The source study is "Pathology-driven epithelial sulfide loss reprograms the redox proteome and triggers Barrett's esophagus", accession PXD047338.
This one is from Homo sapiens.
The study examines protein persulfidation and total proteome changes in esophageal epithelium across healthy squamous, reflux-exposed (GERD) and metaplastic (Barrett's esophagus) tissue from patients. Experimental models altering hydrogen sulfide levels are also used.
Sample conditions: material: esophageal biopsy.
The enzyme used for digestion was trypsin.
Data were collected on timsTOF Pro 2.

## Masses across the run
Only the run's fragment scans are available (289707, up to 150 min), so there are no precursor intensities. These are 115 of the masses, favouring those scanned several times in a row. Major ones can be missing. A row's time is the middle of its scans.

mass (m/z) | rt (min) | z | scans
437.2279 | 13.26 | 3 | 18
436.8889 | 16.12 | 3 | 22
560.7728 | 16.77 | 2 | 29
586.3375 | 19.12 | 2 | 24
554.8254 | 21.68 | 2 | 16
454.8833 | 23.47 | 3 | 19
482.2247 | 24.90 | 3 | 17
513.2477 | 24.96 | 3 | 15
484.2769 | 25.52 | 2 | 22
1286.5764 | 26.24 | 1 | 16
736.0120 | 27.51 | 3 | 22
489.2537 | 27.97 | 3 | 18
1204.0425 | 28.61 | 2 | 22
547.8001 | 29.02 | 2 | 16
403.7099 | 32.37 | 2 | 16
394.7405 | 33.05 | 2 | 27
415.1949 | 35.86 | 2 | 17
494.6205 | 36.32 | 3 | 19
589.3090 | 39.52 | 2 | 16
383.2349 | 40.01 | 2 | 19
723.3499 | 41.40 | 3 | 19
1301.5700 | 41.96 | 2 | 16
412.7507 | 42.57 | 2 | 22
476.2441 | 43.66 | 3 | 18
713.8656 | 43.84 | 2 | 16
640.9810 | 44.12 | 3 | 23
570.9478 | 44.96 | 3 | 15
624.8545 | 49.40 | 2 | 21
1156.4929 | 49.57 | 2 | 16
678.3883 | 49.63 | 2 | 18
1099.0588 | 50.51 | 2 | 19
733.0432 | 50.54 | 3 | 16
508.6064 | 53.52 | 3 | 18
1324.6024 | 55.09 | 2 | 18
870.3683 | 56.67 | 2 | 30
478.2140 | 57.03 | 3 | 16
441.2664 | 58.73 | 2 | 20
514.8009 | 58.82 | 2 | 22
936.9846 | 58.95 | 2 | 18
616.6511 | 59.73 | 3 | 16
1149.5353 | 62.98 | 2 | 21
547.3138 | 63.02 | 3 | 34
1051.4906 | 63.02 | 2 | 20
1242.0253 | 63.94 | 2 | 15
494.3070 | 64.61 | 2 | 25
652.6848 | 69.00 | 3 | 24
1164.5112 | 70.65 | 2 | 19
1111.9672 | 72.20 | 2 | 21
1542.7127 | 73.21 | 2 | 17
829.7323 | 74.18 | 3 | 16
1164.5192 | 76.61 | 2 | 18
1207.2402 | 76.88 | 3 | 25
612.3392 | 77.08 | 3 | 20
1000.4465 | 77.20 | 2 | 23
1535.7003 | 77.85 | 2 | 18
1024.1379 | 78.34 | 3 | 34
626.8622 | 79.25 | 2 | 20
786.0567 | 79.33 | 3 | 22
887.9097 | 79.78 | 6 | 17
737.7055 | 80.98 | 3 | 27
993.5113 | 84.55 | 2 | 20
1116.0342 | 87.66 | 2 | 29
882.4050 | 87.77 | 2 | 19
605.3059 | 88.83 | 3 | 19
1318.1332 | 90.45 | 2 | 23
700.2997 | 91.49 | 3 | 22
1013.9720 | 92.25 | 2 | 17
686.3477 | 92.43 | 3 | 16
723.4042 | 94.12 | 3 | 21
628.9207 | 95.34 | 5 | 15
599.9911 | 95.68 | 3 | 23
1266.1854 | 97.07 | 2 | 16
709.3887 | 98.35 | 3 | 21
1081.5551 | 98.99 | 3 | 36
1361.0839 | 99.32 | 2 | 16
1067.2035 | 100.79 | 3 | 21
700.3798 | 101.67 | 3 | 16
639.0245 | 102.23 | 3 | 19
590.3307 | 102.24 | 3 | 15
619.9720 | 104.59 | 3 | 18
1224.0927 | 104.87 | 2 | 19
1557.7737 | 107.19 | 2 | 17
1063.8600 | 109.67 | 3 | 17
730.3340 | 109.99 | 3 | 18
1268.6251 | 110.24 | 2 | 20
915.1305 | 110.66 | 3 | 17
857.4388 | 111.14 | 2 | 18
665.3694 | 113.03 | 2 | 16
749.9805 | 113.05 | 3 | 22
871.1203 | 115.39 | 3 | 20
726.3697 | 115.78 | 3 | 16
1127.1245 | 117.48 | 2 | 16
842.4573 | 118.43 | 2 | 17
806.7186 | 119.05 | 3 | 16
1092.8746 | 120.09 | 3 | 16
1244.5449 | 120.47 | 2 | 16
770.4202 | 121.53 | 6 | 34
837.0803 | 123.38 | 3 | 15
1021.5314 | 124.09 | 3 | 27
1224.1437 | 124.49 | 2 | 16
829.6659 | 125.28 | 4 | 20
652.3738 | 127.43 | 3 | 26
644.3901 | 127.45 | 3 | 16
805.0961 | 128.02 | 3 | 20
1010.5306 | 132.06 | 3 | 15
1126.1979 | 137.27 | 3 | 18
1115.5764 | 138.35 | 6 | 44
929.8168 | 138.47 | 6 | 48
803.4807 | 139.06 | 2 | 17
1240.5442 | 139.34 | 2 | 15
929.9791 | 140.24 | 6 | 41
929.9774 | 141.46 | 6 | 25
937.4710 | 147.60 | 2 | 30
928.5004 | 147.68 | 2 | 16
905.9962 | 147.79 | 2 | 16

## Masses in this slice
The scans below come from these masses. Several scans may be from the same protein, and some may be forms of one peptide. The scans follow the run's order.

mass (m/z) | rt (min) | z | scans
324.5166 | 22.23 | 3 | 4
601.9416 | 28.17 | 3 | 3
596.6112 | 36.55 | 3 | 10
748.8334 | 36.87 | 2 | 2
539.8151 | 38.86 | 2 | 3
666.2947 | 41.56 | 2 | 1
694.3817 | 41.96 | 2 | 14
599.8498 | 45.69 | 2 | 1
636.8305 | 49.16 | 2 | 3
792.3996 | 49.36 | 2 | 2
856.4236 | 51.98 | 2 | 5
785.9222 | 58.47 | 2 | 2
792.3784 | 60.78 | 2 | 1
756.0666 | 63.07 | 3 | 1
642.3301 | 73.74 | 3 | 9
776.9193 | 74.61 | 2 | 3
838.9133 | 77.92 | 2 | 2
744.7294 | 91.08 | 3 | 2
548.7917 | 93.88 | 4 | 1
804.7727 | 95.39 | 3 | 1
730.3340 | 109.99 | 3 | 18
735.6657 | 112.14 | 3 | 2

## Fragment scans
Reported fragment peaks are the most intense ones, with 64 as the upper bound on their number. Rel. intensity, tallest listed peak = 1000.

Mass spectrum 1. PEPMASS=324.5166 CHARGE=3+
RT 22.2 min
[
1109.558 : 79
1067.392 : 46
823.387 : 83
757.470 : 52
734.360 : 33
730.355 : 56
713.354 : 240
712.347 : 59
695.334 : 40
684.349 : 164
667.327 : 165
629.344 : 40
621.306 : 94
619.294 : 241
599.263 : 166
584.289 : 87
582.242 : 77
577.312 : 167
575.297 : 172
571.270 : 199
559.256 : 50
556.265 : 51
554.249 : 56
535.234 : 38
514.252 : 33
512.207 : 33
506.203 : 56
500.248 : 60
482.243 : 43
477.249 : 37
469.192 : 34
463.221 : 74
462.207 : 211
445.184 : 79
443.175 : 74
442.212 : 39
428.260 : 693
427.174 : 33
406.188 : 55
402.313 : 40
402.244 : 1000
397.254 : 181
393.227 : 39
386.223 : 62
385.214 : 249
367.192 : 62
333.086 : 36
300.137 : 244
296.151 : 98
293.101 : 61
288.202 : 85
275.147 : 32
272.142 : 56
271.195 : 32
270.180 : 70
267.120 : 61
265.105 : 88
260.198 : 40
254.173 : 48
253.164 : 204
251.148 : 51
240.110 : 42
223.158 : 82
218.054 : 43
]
Fragment ions:
- 260.198: y2+
- 397.254: y3+
- 385.214: b3+
- 575.297: b4+
- 712.347: b5+
- 684.349: y5-H2O+
- 253.164: b2-NH3+
- 695.334: b5-NH3+
Leading candidate: IRDW(kyn)HLK
Confidence: 0.80
Protein: Keratin, type I cytoskeletal 13 (KRT13, P13646) (or a close relative), a common contaminant, if the peptide is right

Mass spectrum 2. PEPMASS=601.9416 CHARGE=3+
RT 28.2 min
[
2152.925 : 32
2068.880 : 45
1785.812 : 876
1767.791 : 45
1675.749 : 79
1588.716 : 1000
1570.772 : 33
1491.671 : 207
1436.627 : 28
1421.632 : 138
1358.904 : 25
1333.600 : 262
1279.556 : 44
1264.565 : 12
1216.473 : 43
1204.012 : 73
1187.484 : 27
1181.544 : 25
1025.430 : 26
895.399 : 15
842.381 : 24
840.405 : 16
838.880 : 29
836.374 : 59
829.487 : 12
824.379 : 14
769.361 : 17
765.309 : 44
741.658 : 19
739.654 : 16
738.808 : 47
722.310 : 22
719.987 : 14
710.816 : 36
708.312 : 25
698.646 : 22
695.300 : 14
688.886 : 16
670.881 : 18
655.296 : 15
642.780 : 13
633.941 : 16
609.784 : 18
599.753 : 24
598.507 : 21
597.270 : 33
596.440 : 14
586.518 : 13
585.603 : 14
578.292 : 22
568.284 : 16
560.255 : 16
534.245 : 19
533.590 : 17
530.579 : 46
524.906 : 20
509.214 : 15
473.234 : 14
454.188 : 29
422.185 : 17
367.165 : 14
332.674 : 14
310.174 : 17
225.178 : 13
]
Fragment ions:
- 310.174: y2+
- 473.234: y3+
- 836.374: y6+
- 1333.600: y10+
- 710.816: y11++
- 1491.671: y12+
- 1588.716: y13+
- 1675.749: y14+
- 655.296: y5-H2O+
- 367.165: b4-NH3+
- 454.188: b5-NH3+
- 738.808: b13-H2O++
Leading candidate: QSPASPERDYSP(ox)YYK
Confidence: 0.70
Protein: Keratin, type I cytoskeletal 13 (KRT13, P13646) (or a close relative), a common contaminant, if the peptide is right

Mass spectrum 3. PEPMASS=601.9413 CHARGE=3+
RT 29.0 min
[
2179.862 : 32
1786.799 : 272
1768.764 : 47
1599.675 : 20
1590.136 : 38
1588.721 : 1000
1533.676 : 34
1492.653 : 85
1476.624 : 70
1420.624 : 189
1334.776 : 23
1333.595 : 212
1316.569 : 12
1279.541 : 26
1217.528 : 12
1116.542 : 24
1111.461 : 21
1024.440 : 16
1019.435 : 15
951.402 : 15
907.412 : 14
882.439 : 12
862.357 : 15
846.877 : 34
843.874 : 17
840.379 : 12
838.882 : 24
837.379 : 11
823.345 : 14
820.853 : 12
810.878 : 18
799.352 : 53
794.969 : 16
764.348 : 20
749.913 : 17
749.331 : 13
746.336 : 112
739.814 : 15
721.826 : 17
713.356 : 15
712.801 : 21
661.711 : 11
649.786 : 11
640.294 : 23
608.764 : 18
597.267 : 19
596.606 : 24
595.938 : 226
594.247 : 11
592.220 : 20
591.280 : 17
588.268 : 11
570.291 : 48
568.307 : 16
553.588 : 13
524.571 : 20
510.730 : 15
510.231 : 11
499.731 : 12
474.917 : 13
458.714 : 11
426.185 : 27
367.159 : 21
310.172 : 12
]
Fragment ions: none
Leading candidate: none found

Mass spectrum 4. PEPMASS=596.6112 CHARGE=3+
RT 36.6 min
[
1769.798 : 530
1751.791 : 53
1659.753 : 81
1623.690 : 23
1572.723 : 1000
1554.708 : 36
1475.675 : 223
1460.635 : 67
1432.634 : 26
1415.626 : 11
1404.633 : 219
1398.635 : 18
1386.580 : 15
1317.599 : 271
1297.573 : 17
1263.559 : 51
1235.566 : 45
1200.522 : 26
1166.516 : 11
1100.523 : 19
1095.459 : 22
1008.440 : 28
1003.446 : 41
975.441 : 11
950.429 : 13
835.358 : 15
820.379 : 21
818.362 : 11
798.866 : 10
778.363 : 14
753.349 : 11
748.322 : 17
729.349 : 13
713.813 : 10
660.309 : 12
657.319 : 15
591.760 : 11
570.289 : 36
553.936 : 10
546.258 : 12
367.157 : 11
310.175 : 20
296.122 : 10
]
Fragment ions:
- 310.175: y2+
- 570.289: y4+
- 657.319: y5+
- 820.379: y6+
- 546.258: y8++
- 1317.599: y10+
- 1404.633: y11+
- 1475.675: y12+
- 1572.723: y13+
- 1659.753: y14+
- 1554.708: y13-H2O+
- 296.122: b3-NH3+
- 367.157: b4-NH3+
- 950.429: b9-H2O+
- 1200.522: b11-H2O+
- 1297.573: b12-H2O+
- 1460.635: b13-H2O+
- 1623.690: b14-H2O+
- 748.322: internal PERDYS
Leading candidate: QSPASPERDYSPYYK
Confidence: 0.99
Protein: Keratin, type I cytoskeletal 13 (KRT13, P13646) (or a close relative), a common contaminant

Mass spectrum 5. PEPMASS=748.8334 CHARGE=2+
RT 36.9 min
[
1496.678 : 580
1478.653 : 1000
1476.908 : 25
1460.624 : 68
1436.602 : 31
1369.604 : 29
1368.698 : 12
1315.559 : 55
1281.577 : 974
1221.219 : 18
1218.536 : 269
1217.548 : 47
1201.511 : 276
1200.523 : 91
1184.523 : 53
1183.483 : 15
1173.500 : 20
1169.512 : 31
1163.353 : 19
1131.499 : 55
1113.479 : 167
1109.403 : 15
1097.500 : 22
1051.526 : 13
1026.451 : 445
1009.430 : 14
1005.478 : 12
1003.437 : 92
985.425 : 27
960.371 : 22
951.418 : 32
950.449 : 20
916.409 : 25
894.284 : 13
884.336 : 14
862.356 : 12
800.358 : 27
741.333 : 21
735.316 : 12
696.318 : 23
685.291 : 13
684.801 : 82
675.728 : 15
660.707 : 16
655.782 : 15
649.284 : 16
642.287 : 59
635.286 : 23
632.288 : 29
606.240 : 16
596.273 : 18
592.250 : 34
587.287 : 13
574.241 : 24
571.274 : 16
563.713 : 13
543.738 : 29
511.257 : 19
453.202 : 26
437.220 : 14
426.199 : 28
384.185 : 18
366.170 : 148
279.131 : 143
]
Against scan 4, this peptide measures about 291.16 Da lighter. Moved by the same mass: that scan's y4+ to 279.131 (y2+ here), y10+ to 1026.451 (y8+ here), y11+ to 1113.479 (y9+ here), y12+ to 1184.523 (y10+ here), y13+ to 1281.577 (y11+ here).
Fragment ions:
- 279.131: y2+
- 366.170: y3+
- 800.358: y6+
- 1026.451: y8+
- 1113.479: y9+
- 1184.523: y10+
- 1281.577: y11+
- 684.801: y12++
- 384.185: b4+
- 1131.499: b10+
- 1218.536: b11+
- 1009.430: y8-NH3+
- 632.288: y11-H2O++
- 453.202: b5-H2O+
- 950.449: b9-H2O+
- 951.418: b9-NH3+
- 1200.523: b11-H2O+
- 1201.511: b11-NH3+
- 649.284: b12-H2O++
Leading candidate: QSPASPERDYSPY
Confidence: 0.99
Protein: Keratin, type I cytoskeletal 13 (KRT13, P13646) (or a close relative), a common contaminant

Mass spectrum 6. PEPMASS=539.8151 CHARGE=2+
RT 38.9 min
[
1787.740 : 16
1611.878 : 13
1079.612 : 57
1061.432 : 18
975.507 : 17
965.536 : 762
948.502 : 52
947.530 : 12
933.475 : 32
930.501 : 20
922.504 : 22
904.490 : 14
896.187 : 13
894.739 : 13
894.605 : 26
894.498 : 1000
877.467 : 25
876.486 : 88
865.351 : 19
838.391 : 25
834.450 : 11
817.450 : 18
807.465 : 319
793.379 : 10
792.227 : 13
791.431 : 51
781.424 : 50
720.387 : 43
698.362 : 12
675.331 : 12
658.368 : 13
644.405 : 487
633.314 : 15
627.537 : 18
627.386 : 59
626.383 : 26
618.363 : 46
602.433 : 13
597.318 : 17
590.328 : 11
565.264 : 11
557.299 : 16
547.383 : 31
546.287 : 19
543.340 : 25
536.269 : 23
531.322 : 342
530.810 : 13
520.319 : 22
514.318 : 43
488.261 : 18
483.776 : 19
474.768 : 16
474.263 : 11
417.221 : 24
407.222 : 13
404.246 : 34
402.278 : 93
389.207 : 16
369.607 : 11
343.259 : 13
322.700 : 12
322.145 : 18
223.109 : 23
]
Fragment ions:
- 402.278: y3+
- 531.322: y4+
- 644.405: y5+
- 807.465: y6+
- 894.498: y7+
- 965.536: y8+
- 876.486: y7-H2O+
- 877.467: y7-NH3+
- 947.530: y8-H2O+
- 948.502: y8-NH3+
- 474.263: y8-H2O++
- 530.810: precursor-H2O++
Leading candidate: LASYLEKVR
Confidence: 0.99
Protein: Keratin, type I cytoskeletal 13 (KRT13, P13646) (or a close relative), a common contaminant

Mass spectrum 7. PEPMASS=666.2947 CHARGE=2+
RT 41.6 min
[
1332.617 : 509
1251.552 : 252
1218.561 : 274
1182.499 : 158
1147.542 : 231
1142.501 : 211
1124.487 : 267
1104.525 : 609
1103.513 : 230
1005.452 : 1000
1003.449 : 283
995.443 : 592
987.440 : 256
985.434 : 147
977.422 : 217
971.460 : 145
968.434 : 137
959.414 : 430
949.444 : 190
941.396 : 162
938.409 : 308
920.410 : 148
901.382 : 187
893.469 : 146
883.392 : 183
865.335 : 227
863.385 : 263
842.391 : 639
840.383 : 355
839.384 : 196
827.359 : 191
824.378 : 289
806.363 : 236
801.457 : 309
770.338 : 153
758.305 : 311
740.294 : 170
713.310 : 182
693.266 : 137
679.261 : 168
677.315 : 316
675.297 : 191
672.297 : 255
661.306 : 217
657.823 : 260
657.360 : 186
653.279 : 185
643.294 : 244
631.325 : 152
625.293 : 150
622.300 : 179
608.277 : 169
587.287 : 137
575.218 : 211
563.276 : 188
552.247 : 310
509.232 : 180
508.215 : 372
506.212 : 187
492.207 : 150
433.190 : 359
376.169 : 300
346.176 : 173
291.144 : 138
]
Fragment ions:
- 508.215: y7+
- 758.305: y9+
- 661.306: b7+
- 824.378: b8+
- 938.409: b10+
- 995.443: b11+
- 1142.501: b12+
- 740.294: y9-H2O+
- 643.294: b7-H2O+
- 806.363: b8-H2O+
- 863.385: b9-H2O+
- 920.410: b10-H2O+
- 977.422: b11-H2O+
- 1124.487: b12-H2O+
- 1182.499: b13-NH3+
Leading candidate: LQSSSASYGGGFGGG
Confidence: 0.90
Protein: Keratin, type I cytoskeletal 13 (KRT13, P13646) (or a close relative), a common contaminant

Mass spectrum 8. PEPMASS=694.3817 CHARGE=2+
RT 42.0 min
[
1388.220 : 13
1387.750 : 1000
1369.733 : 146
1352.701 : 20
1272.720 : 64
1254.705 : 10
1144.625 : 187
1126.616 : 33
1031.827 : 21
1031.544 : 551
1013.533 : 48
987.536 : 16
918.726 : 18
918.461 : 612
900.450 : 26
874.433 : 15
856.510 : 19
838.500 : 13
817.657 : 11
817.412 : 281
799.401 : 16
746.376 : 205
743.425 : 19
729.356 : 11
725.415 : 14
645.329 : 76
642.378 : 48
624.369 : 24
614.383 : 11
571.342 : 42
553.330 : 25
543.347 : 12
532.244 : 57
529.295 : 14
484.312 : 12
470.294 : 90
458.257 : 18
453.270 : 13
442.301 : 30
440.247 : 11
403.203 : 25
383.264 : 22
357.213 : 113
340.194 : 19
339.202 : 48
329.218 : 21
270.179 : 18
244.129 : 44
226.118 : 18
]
Fragment ions:
- 403.203: y3+
- 532.244: y4+
- 645.329: y5+
- 746.376: y6+
- 817.412: y7+
- 918.461: y8+
- 1031.544: y9+
- 1144.625: y10+
- 1272.720: y11+
- 244.129: b2+
- 357.213: b3+
- 470.294: b4+
- 571.342: b5+
- 642.378: b6+
- 743.425: b7+
- 856.510: b8+
- 729.356: y6-NH3+
- 799.401: y7-H2O+
- 900.450: y8-H2O+
- 1013.533: y9-H2O+
- 1126.616: y10-H2O+
- 1254.705: y11-H2O+
- 226.118: b2-H2O+
- 339.202: b3-H2O+
- 453.270: b4-NH3+
- 553.330: b5-H2O+
- 624.369: b6-H2O+
- 725.415: b7-H2O+
- 838.500: b8-H2O+
- 329.218: a3+
- 442.301: a4+
- 543.347: a5+
- 614.383: a6+
- 1387.750: precursor+
Leading candidate: DKILTATIENNR
Confidence: 0.99
Protein: Keratin, type I cytoskeletal 13 (KRT13, P13646) (or a close relative), a common contaminant

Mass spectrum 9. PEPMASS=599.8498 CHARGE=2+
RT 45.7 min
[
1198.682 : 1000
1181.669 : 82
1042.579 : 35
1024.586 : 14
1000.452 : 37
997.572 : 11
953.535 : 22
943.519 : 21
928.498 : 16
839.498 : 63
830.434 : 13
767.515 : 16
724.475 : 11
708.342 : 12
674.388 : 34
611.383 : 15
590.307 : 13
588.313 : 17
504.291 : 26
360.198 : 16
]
Fragment ions:
- 360.198: y3+
- 588.313: y5+
- 830.434: y7+
- 943.519: y8+
- 1042.579: y9+
- 611.383: b5+
- 724.475: b6+
- 839.498: b7+
- 953.535: b8+
- 1024.586: b9+
- 1198.682: precursor+
Leading candidate: RVILEIDNAR
Confidence: 0.99
Protein: Keratin, type I cytoskeletal 13 (KRT13, P13646) (or a close relative), a common contaminant

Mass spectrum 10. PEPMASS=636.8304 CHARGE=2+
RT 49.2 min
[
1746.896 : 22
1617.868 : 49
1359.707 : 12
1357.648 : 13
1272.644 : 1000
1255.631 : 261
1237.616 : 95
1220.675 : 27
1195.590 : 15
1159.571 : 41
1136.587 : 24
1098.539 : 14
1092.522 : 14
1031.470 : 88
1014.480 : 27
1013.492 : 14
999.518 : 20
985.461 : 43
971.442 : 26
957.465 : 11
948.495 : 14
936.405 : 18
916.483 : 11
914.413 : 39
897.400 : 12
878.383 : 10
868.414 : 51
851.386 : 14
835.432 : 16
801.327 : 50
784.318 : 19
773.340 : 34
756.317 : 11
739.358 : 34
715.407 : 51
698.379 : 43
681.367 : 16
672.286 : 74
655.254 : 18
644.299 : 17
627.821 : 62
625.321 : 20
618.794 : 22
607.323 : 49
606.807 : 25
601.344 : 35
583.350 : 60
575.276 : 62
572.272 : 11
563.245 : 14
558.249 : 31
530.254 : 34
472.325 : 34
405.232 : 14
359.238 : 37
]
Fragment ions:
- 359.238: y3+
- 472.325: y4+
- 715.407: y6+
- 868.414: y7+
- 1031.470: y8+
- 1159.571: y9+
- 558.249: b4+
- 672.286: b5+
- 801.327: b6+
- 914.413: b7+
- 985.461: b8+
- 1098.539: b9+
- 583.350: y5-H2O+
- 698.379: y6-NH3+
- 851.386: y7-NH3+
- 655.254: b5-NH3+
- 784.318: b6-NH3+
- 897.400: b7-NH3+
- 530.254: a4+
- 644.299: a5+
- 773.340: a6+
- 957.465: a8+
- 627.821: precursor-H2O++
- 1272.644: precursor+
Leading candidate: LKYENELALR with an aluminium ion in place of three protons (+23.958 Da) (unlocalised)
Confidence: 0.90
Protein: Keratin, type I cytoskeletal 13 (KRT13, P13646) (or a close relative), a common contaminant

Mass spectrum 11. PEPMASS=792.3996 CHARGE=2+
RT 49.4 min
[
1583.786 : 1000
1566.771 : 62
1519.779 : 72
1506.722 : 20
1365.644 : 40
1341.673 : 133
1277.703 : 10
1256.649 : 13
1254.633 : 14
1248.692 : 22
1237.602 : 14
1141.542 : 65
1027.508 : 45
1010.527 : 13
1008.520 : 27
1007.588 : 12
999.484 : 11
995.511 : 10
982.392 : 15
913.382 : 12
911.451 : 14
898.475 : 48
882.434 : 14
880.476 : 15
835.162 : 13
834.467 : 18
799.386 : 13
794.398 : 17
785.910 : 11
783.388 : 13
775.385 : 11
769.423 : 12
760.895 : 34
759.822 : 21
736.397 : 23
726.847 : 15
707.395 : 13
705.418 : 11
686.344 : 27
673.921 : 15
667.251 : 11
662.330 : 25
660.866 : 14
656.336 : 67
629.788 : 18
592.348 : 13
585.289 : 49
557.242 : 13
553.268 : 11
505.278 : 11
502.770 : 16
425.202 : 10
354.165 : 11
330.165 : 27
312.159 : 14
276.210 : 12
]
Fragment ions:
- 656.336: y5+
- 769.423: y6+
- 898.475: y7+
- 1027.508: y8+
- 1141.542: y9+
- 1254.633: y10+
- 1341.673: y11+
- 330.165: b3+
- 686.344: b6+
- 999.484: b9+
- 834.467: y7-CH4SO+
- 880.476: y7-H2O+
- 1237.602: y10-NH3+
- 662.330: y11-H2O++
- 726.847: y12-H2O++
- 312.159: b3-H2O+
- 911.451: b8-NH3+
- 783.388: precursor-H2O++
- 1583.786: precursor+
Leading candidate: IESLNEELAYM(ox)KK
Confidence: 0.99
Protein: Keratin, type I cytoskeletal 13 (KRT13, P13646) (or a close relative), a common contaminant

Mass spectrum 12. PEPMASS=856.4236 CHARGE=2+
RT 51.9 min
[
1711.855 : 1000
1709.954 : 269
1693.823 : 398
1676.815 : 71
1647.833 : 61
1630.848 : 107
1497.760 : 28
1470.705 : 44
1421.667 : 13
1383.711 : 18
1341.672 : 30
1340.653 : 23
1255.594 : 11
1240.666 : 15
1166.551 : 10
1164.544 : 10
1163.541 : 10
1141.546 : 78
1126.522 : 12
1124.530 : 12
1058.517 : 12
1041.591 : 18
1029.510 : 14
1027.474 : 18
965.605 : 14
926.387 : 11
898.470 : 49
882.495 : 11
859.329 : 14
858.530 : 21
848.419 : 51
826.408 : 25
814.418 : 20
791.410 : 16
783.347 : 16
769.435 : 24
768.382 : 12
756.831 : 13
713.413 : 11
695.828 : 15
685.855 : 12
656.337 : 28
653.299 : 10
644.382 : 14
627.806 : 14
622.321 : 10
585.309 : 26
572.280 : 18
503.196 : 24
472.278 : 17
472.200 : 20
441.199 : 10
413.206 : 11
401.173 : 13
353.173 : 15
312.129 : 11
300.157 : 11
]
Against scan 11, this peptide measures about 128.05 Da heavier. Shared peaks include scan 11's y5+, y6+, y7+, y9+ and y11+.
Fragment ions:
- 585.309: y4+
- 656.337: y5+
- 769.435: y6+
- 898.470: y7+
- 1141.546: y9+
- 1341.672: y11+
- 1470.705: y12+
- 1124.530: y9-NH3+
- 441.199: b4-NH3+
- 1711.855: precursor+
Leading candidate: QIESLNEELAYM(ox)KK
Confidence: 0.90
Protein: Keratin, type I cytoskeletal 13 (KRT13, P13646) (or a close relative), a common contaminant

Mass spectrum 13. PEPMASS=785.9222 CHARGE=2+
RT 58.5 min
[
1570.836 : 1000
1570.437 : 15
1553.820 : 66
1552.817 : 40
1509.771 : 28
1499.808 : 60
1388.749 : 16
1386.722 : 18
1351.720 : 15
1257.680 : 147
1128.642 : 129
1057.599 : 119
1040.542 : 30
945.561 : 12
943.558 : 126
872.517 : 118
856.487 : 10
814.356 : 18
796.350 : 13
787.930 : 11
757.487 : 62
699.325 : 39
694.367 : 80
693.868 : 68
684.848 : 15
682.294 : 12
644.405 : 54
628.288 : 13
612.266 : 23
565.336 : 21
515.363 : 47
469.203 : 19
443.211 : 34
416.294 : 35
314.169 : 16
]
Fragment ions:
- 416.294: y3+
- 515.363: y4+
- 644.405: y5+
- 757.487: y6+
- 872.517: y7+
- 943.558: y8+
- 1057.599: y9+
- 1128.642: y10+
- 1257.680: y11+
- 1386.722: y12+
- 693.868: y12++
- 1499.808: y13+
- 314.169: b3+
- 443.211: b4+
- 628.288: b6+
- 699.325: b7+
- 814.356: b8+
- 684.848: y12-H2O++
- 682.294: b7-NH3+
- 796.350: b8-H2O+
- 1570.836: precursor+
- 694.367: y12++ isotope
Leading candidate: ALEEANADLEVKIR
Confidence: 0.99
Protein: Keratin, type I cytoskeletal 13 (KRT13, P13646) (or a close relative), a common contaminant

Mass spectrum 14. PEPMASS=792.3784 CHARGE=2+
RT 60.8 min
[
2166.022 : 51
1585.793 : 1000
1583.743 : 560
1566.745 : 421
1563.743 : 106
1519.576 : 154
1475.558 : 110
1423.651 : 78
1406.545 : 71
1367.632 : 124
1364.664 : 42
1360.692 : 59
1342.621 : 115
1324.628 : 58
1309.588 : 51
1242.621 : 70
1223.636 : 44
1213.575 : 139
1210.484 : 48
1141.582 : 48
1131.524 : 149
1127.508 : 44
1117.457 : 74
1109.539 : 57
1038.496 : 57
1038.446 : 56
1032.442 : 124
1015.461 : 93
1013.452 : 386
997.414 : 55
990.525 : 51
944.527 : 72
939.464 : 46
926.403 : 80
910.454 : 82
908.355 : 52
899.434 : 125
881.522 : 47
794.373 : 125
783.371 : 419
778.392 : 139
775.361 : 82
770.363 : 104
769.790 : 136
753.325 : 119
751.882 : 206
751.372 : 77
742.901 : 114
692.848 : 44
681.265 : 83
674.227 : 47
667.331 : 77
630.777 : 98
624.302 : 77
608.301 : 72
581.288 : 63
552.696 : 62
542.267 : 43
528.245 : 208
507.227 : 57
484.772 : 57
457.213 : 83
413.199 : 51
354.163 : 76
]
Against scan 12, this peptide measures about 128.09 Da lighter. Shifted by that mass: that scan's y4+ to 457.213 (y3+ here), y5+ to 528.245 (y4+ here), y7+ to 770.363 (y6+ here), y9+ to 1013.452 (y8+ here), y11+ to 1213.575 (y10+ here).
Fragment ions:
- 457.213: y3+
- 528.245: y4+
- 770.363: y6+
- 899.434: y7+
- 1013.452: y8+
- 507.227: y8++
- 1213.575: y10+
- 1342.621: y11+
- 624.302: y5-NH3+
- 1324.628: y11-H2O+
- 354.163: b3-NH3+
- 667.331: b6-H2O+
- 926.403: b8-NH3+
- 1038.496: b9-H2O+
- 1109.539: b10-H2O+
- 783.371: precursor-H2O++
Leading candidate: QIESLNEELAYM(ox)K
Confidence: 0.99
Protein: Keratin, type I cytoskeletal 13 (KRT13, P13646) (or a close relative), a common contaminant

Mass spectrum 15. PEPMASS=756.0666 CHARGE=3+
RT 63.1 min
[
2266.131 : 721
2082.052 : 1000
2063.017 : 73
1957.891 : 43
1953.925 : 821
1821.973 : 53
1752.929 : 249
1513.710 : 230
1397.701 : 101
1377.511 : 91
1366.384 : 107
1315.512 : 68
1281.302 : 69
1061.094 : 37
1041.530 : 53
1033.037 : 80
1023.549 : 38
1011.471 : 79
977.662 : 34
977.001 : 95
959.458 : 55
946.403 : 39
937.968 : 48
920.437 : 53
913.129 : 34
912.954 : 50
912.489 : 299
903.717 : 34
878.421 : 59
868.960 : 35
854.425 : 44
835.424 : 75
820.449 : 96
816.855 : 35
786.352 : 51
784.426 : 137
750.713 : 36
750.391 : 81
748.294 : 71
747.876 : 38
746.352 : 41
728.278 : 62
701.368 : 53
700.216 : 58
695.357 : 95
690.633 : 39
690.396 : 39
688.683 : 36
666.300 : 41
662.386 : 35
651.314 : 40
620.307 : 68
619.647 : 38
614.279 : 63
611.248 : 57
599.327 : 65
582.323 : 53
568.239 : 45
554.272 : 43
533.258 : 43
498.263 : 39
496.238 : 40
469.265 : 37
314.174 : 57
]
Fragment ions:
- 599.327: y4+
- 784.426: y12++
- 1752.929: y14+
- 912.489: y15++
- 977.001: y16++
- 2082.052: y17+
- 1041.530: y17++
- 496.238: b5-H2O+
- 750.391: precursor-NH3+++
Leading candidate: ALEEANADLEVKIRDW(ox)HLK
Confidence: 0.35
Protein: Keratin, type I cytoskeletal 13 (KRT13, P13646) (or a close relative), a common contaminant, if the peptide is right

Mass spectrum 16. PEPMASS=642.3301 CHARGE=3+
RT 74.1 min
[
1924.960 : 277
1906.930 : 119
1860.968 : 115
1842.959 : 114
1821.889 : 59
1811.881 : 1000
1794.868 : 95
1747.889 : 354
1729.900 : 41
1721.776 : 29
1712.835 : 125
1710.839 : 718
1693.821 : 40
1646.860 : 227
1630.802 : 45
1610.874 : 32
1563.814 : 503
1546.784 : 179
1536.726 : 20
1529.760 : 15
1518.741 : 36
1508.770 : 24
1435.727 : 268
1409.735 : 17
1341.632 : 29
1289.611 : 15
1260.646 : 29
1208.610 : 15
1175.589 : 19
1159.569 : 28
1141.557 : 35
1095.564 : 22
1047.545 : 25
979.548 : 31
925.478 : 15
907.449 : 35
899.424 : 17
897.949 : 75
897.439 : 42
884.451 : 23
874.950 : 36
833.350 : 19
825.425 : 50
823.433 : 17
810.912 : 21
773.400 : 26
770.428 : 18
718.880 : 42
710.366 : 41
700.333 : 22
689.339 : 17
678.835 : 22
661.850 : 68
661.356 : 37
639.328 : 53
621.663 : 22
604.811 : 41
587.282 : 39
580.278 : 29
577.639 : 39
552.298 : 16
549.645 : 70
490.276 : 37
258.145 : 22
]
Fragment ions:
- 552.298: y4+
- 639.328: y5+
- 710.366: y6+
- 823.433: y7+
- 979.548: y8+
- 490.276: y8++
- 1208.610: y10+
- 604.811: y10++
- 661.356: y11++
- 1435.727: y12+
- 1563.814: y13+
- 1710.839: y14+
- 1811.881: y15+
- 1536.726: b13+
- 825.425: b14++
- 258.145: y2-H2O+
- 1546.784: y13-NH3+
- 773.400: y13-H2O++
- 1693.821: y14-NH3+
- 1747.889: y15-CH4SO+
- 1794.868: y15-NH3+
- 897.439: y15-H2O++
- 897.949: y15-NH3++
- 700.333: b6-NH3+
- 678.835: b12-NH3++
- 1518.741: b13-H2O+
- 1924.960: precursor+
Leading candidate: ITM(ox)QNLNDRLASYLEK
Confidence: 0.99
Protein: Keratin, type I cytoskeletal 13 (KRT13, P13646) (or a close relative), a common contaminant

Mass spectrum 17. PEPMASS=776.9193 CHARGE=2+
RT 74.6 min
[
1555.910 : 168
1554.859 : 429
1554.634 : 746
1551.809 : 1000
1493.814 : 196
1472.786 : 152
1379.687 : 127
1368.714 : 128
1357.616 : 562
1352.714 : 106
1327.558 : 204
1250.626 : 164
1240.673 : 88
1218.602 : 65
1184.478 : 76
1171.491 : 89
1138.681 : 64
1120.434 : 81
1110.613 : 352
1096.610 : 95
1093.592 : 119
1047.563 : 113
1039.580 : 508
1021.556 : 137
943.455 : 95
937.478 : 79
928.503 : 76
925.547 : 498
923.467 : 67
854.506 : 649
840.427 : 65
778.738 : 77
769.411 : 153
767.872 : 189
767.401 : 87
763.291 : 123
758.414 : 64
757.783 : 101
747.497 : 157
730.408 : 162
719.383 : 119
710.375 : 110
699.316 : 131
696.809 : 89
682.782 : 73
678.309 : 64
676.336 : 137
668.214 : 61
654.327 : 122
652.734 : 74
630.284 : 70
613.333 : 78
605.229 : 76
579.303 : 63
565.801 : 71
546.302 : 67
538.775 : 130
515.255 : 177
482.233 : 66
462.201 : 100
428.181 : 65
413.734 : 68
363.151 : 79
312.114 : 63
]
Fragment ions:
- 854.506: y7+
- 925.547: y8+
- 1039.580: y9+
- 1110.613: y10+
- 1368.714: y12+
- 1093.592: y10-NH3+
- 676.336: y12-NH3++
Leading candidate: ALEEANAD(-h2o)LEVKIR
Confidence: 0.20
Alternatives: ALEEANADLE(-h2o)VKIR [0.15]
Same sequence; the site is what is uncertain.
Protein: Keratin, type I cytoskeletal 13 (KRT13, P13646) (or a close relative), a common contaminant, if the peptide is right

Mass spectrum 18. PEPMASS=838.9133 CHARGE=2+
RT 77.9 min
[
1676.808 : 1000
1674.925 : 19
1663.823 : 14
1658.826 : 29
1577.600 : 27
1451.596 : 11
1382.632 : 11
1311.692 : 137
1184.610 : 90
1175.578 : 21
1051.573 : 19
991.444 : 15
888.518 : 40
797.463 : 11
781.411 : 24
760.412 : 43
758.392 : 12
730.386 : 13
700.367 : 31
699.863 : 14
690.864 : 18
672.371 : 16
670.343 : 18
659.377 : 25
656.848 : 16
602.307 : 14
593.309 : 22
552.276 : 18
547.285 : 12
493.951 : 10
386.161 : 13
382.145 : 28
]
Fragment ions:
- 659.377: y5+
- 760.412: y6+
- 888.518: y7+
- 1051.573: y8+
- 1311.692: y10+
- 699.863: y11++
- 781.411: y12++
- 690.864: y11-H2O++
- 1676.808: precursor+
Leading candidate: DYSPYYKTIEELR
Confidence: 0.99
Protein: Keratin, type I cytoskeletal 13 (KRT13, P13646) (or a close relative), a common contaminant

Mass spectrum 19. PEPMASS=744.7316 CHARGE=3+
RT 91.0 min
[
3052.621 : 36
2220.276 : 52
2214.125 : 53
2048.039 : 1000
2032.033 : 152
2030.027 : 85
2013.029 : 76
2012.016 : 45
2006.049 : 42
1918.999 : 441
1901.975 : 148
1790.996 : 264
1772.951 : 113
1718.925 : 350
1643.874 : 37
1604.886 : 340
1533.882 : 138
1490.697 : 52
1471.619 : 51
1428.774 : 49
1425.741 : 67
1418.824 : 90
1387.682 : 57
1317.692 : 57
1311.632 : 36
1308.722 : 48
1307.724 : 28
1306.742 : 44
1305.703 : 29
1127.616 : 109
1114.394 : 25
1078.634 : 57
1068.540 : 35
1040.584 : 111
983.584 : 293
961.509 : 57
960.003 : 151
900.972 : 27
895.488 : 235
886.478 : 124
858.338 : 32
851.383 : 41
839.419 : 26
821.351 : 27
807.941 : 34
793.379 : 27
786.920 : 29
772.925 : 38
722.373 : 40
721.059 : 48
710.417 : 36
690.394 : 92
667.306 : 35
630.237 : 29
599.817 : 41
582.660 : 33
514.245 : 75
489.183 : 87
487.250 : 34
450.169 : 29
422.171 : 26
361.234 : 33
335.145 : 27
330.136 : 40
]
Fragment ions:
- 1418.824: y11+
- 1604.886: y13+
- 1718.925: y14+
- 895.488: y15++
- 1918.999: y16+
- 960.003: y16++
- 2048.039: y17+
- 514.245: b5+
- 1772.951: y15-NH3+
- 886.478: y15-H2O++
- 1901.975: y16-NH3+
- 2030.027: y17-H2O+
Leading candidate: ALEEANADLEVKIRD(-h2o)WHLK
Confidence: 0.20
Alternatives: ALEEANADLE(-h2o)VKIRDWHLK [0.10]
Same sequence; the site is what is uncertain.
Protein: Keratin, type I cytoskeletal 13 (KRT13, P13646) (or a close relative), a common contaminant, if the peptide is right

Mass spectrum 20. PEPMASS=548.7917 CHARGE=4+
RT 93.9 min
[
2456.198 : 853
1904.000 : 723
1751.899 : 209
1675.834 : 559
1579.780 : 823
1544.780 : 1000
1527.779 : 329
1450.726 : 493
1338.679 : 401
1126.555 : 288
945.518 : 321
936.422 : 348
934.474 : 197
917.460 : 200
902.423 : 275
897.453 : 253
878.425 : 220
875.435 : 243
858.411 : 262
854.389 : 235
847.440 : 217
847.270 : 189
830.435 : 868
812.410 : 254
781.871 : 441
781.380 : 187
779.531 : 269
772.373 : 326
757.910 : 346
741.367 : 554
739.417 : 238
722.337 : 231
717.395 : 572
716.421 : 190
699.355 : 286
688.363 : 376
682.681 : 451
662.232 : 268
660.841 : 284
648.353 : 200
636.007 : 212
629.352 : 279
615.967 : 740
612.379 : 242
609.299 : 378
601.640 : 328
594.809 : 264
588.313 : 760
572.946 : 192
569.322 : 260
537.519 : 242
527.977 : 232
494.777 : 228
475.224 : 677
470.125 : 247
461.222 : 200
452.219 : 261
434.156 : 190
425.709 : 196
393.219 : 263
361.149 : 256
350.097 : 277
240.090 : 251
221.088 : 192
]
Fragment ions:
- 475.224: y4+
- 588.313: y5+
- 854.389: y7+
- 1450.726: y12+
- 1579.780: y13+
- 897.453: y15++
- 781.380: y13-H2O++
- 781.871: y13-NH3++
- 1675.834: y14-NH3+
Leading candidate: ILTATIENNRVILEIDNAR + an aluminium ion in place of three protons (+23.958 Da) (site open)
Confidence: 0.40
Protein: Keratin, type I cytoskeletal 13 (KRT13, P13646) (or a close relative), a common contaminant, if the peptide is right

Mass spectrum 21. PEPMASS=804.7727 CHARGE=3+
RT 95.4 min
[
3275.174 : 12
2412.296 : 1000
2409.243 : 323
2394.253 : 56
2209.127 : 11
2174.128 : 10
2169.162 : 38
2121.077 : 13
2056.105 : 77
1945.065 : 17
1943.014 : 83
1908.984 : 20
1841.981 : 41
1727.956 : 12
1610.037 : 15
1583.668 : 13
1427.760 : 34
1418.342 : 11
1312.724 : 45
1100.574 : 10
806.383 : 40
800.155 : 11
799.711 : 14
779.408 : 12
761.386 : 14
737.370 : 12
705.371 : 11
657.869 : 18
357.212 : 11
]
Compared with scan 8, this peptide measures about 1024.55 Da heavier. Recurring here: scan 8's b3+. Shifted by that mass: that scan's y3+ to 1427.760 (y12+ here), y7+ to 1841.981 (y16+ here), y8+ to 1943.014 (y17+ here), y9+ to 2056.105 (y18+ here), y10+ to 2169.162 (y19+ here).
Fragment ions:
- 1312.724: y11+
- 1427.760: y12+
- 1841.981: y16+
- 1943.014: y17+
- 2056.105: y18+
- 2169.162: y19+
- 357.212: b3+
- 1100.574: b10+
- 705.371: y12-H2O++
- 2412.296: precursor+
Leading candidate: DKILTATIEN(deam)NRVILEIDNAR
Confidence: 0.75
Protein: Keratin, type I cytoskeletal 13 (KRT13, P13646) (or a close relative), a common contaminant, if the peptide is right

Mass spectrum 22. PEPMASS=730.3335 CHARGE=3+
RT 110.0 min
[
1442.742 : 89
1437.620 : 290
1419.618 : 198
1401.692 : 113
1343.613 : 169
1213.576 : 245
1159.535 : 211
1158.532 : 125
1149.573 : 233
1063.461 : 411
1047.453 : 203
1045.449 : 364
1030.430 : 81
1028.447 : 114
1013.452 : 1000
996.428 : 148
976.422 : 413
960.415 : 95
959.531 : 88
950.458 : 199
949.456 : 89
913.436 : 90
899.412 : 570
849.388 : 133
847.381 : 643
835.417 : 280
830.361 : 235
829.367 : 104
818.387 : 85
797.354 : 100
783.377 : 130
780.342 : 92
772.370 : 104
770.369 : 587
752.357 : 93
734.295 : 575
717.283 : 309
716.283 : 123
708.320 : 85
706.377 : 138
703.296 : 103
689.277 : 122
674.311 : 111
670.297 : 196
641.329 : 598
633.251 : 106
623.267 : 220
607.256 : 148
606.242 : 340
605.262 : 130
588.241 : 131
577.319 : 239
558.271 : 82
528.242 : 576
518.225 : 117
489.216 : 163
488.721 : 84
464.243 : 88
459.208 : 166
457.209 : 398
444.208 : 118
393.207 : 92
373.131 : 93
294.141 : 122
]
Against scan 14, the neutral mass is about 605.24 Da heavier. Recurring here: scan 14's y3+, y4+, y6+, y8+ and y10+.
Fragment ions:
- 294.141: y2+
- 457.209: y3+
- 528.242: y4+
- 641.329: y5+
- 770.369: y6+
- 899.412: y7+
- 1013.452: y8+
- 1213.576: y10+
- 459.208: b4+
- 606.242: b5+
- 734.295: b6+
- 847.381: b7+
- 976.422: b8+
- 1063.461: b9+
- 1419.618: b12+
- 706.377: y6-CH4SO+
- 752.357: y6-H2O+
- 835.417: y7-CH4SO+
- 949.456: y8-CH4SO+
- 996.428: y8-NH3+
- 1149.573: y10-CH4SO+
- 783.377: y13-H2O++
- 670.297: b6-CH4SO+
- 716.283: b6-H2O+
- 829.367: b7-H2O+
- 830.361: b7-NH3+
- 1045.449: b9-H2O+
- 1158.532: b10-H2O+
- 373.131: internal NEE
- 444.208: internal ESLN
- 518.225: internal LEM(ox)Q
Leading candidate: TDLEM(ox)QIESLNEELAYM(ox)K
Confidence: 0.99
Protein: Keratin, type I cytoskeletal 13 (KRT13, P13646) (or a close relative), a common contaminant

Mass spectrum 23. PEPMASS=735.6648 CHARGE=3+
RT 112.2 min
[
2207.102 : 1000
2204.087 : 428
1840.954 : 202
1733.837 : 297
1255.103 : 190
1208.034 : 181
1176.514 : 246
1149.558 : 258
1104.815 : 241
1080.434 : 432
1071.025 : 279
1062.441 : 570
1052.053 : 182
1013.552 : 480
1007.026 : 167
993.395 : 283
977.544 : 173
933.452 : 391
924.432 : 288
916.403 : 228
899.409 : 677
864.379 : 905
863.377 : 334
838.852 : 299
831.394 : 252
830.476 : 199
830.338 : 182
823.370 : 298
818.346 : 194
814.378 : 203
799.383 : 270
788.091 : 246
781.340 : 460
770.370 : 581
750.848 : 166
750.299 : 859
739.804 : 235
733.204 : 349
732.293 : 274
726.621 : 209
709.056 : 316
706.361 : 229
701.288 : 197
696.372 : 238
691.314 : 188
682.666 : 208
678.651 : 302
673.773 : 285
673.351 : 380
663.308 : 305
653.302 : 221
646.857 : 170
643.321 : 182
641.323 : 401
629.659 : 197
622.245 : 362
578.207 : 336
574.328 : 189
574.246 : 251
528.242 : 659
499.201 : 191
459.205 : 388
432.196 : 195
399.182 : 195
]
Fragment ions:
- 528.242: y4+
- 641.323: y5+
- 770.370: y6+
- 899.409: y7+
- 459.205: b4+
- 622.245: b5+
- 750.299: b6+
- 863.377: b7+
- 663.308: y11-NH3++
- 732.293: b6-H2O+
- 1062.441: b9-NH3+
Leading candidate: TDLEM(diox)QIESLNEELAYM(ox)K
Confidence: 0.40
Protein: Keratin, type I cytoskeletal 13 (KRT13, P13646) (or a close relative), a common contaminant, if the peptide is right

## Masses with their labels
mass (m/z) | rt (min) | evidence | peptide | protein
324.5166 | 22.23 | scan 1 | IRDW(kyn)HLK (uncertain) | KRT13 (or a close relative), a contaminant, if the peptide is right
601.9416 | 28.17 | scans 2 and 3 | QSPASPERDYSP(ox)YYK (uncertain) | KRT13 (or a close relative), a contaminant, if the peptide is right
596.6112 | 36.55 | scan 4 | QSPASPERDYSPYYK | KRT13 (or a close relative), a contaminant
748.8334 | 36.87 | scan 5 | QSPASPERDYSPY | KRT13 (or a close relative), a contaminant
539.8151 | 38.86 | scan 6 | LASYLEKVR | KRT13 (or a close relative), a contaminant
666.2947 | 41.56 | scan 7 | LQSSSASYGGGFGGG | KRT13 (or a close relative), a contaminant
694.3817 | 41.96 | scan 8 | DKILTATIENNR | KRT13 (or a close relative), a contaminant
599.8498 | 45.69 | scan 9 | RVILEIDNAR | KRT13 (or a close relative), a contaminant
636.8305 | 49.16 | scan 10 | LKYENELALR and an aluminium ion in place of three protons (+23.958 Da), position not fixed by the fragments | KRT13 (or a close relative), a contaminant
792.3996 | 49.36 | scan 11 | IESLNEELAYM(ox)KK | KRT13 (or a close relative), a contaminant
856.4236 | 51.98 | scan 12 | QIESLNEELAYM(ox)KK | KRT13 (or a close relative), a contaminant
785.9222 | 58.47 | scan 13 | ALEEANADLEVKIR | KRT13 (or a close relative), a contaminant
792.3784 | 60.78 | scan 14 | QIESLNEELAYM(ox)K | KRT13 (or a close relative), a contaminant
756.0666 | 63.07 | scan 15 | ALEEANADLEVKIRDW(ox)HLK (only a guess) | KRT13 (or a close relative), a contaminant, if the peptide is right
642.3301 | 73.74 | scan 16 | ITM(ox)QNLNDRLASYLEK | KRT13 (or a close relative), a contaminant
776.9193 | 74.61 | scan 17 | ALEEANAD(-h2o)LEVKIR (only a guess) | KRT13 (or a close relative), a contaminant, if the peptide is right
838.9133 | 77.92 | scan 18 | DYSPYYKTIEELR | KRT13 (or a close relative), a contaminant
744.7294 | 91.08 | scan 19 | ALEEANADLEVKIRD(-h2o)WHLK (only a guess) | KRT13 (or a close relative), a contaminant, if the peptide is right
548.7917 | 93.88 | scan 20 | ILTATIENNRVILEIDNAR + an aluminium ion in place of three protons (+23.958 Da) (site open) (only a guess) | KRT13 (or a close relative), a contaminant, if the peptide is right
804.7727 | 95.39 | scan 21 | DKILTATIEN(deam)NRVILEIDNAR (uncertain) | KRT13 (or a close relative), a contaminant, if the peptide is right
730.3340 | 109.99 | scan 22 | TDLEM(ox)QIESLNEELAYM(ox)K | KRT13 (or a close relative), a contaminant
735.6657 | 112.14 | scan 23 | TDLEM(diox)QIESLNEELAYM(ox)K (only a guess) | KRT13 (or a close relative), a contaminant, if the peptide is right

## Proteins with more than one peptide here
- Scans 4, 5, 6, 7, 8, 9, 10, 11, 12, 13, 14, 16, 18 and 22: 14 peptides of Keratin, type I cytoskeletal 13 (KRT13, P13646), a common contaminant. These scans cover residues 5-19, 106-137, 143-184, 192-201 and 223-241 of its 458 residues. 8 of the peptides could also come from a close relative. Scans 1, 2, 15, 17, 19, 20, 21 and 23 may belong here too.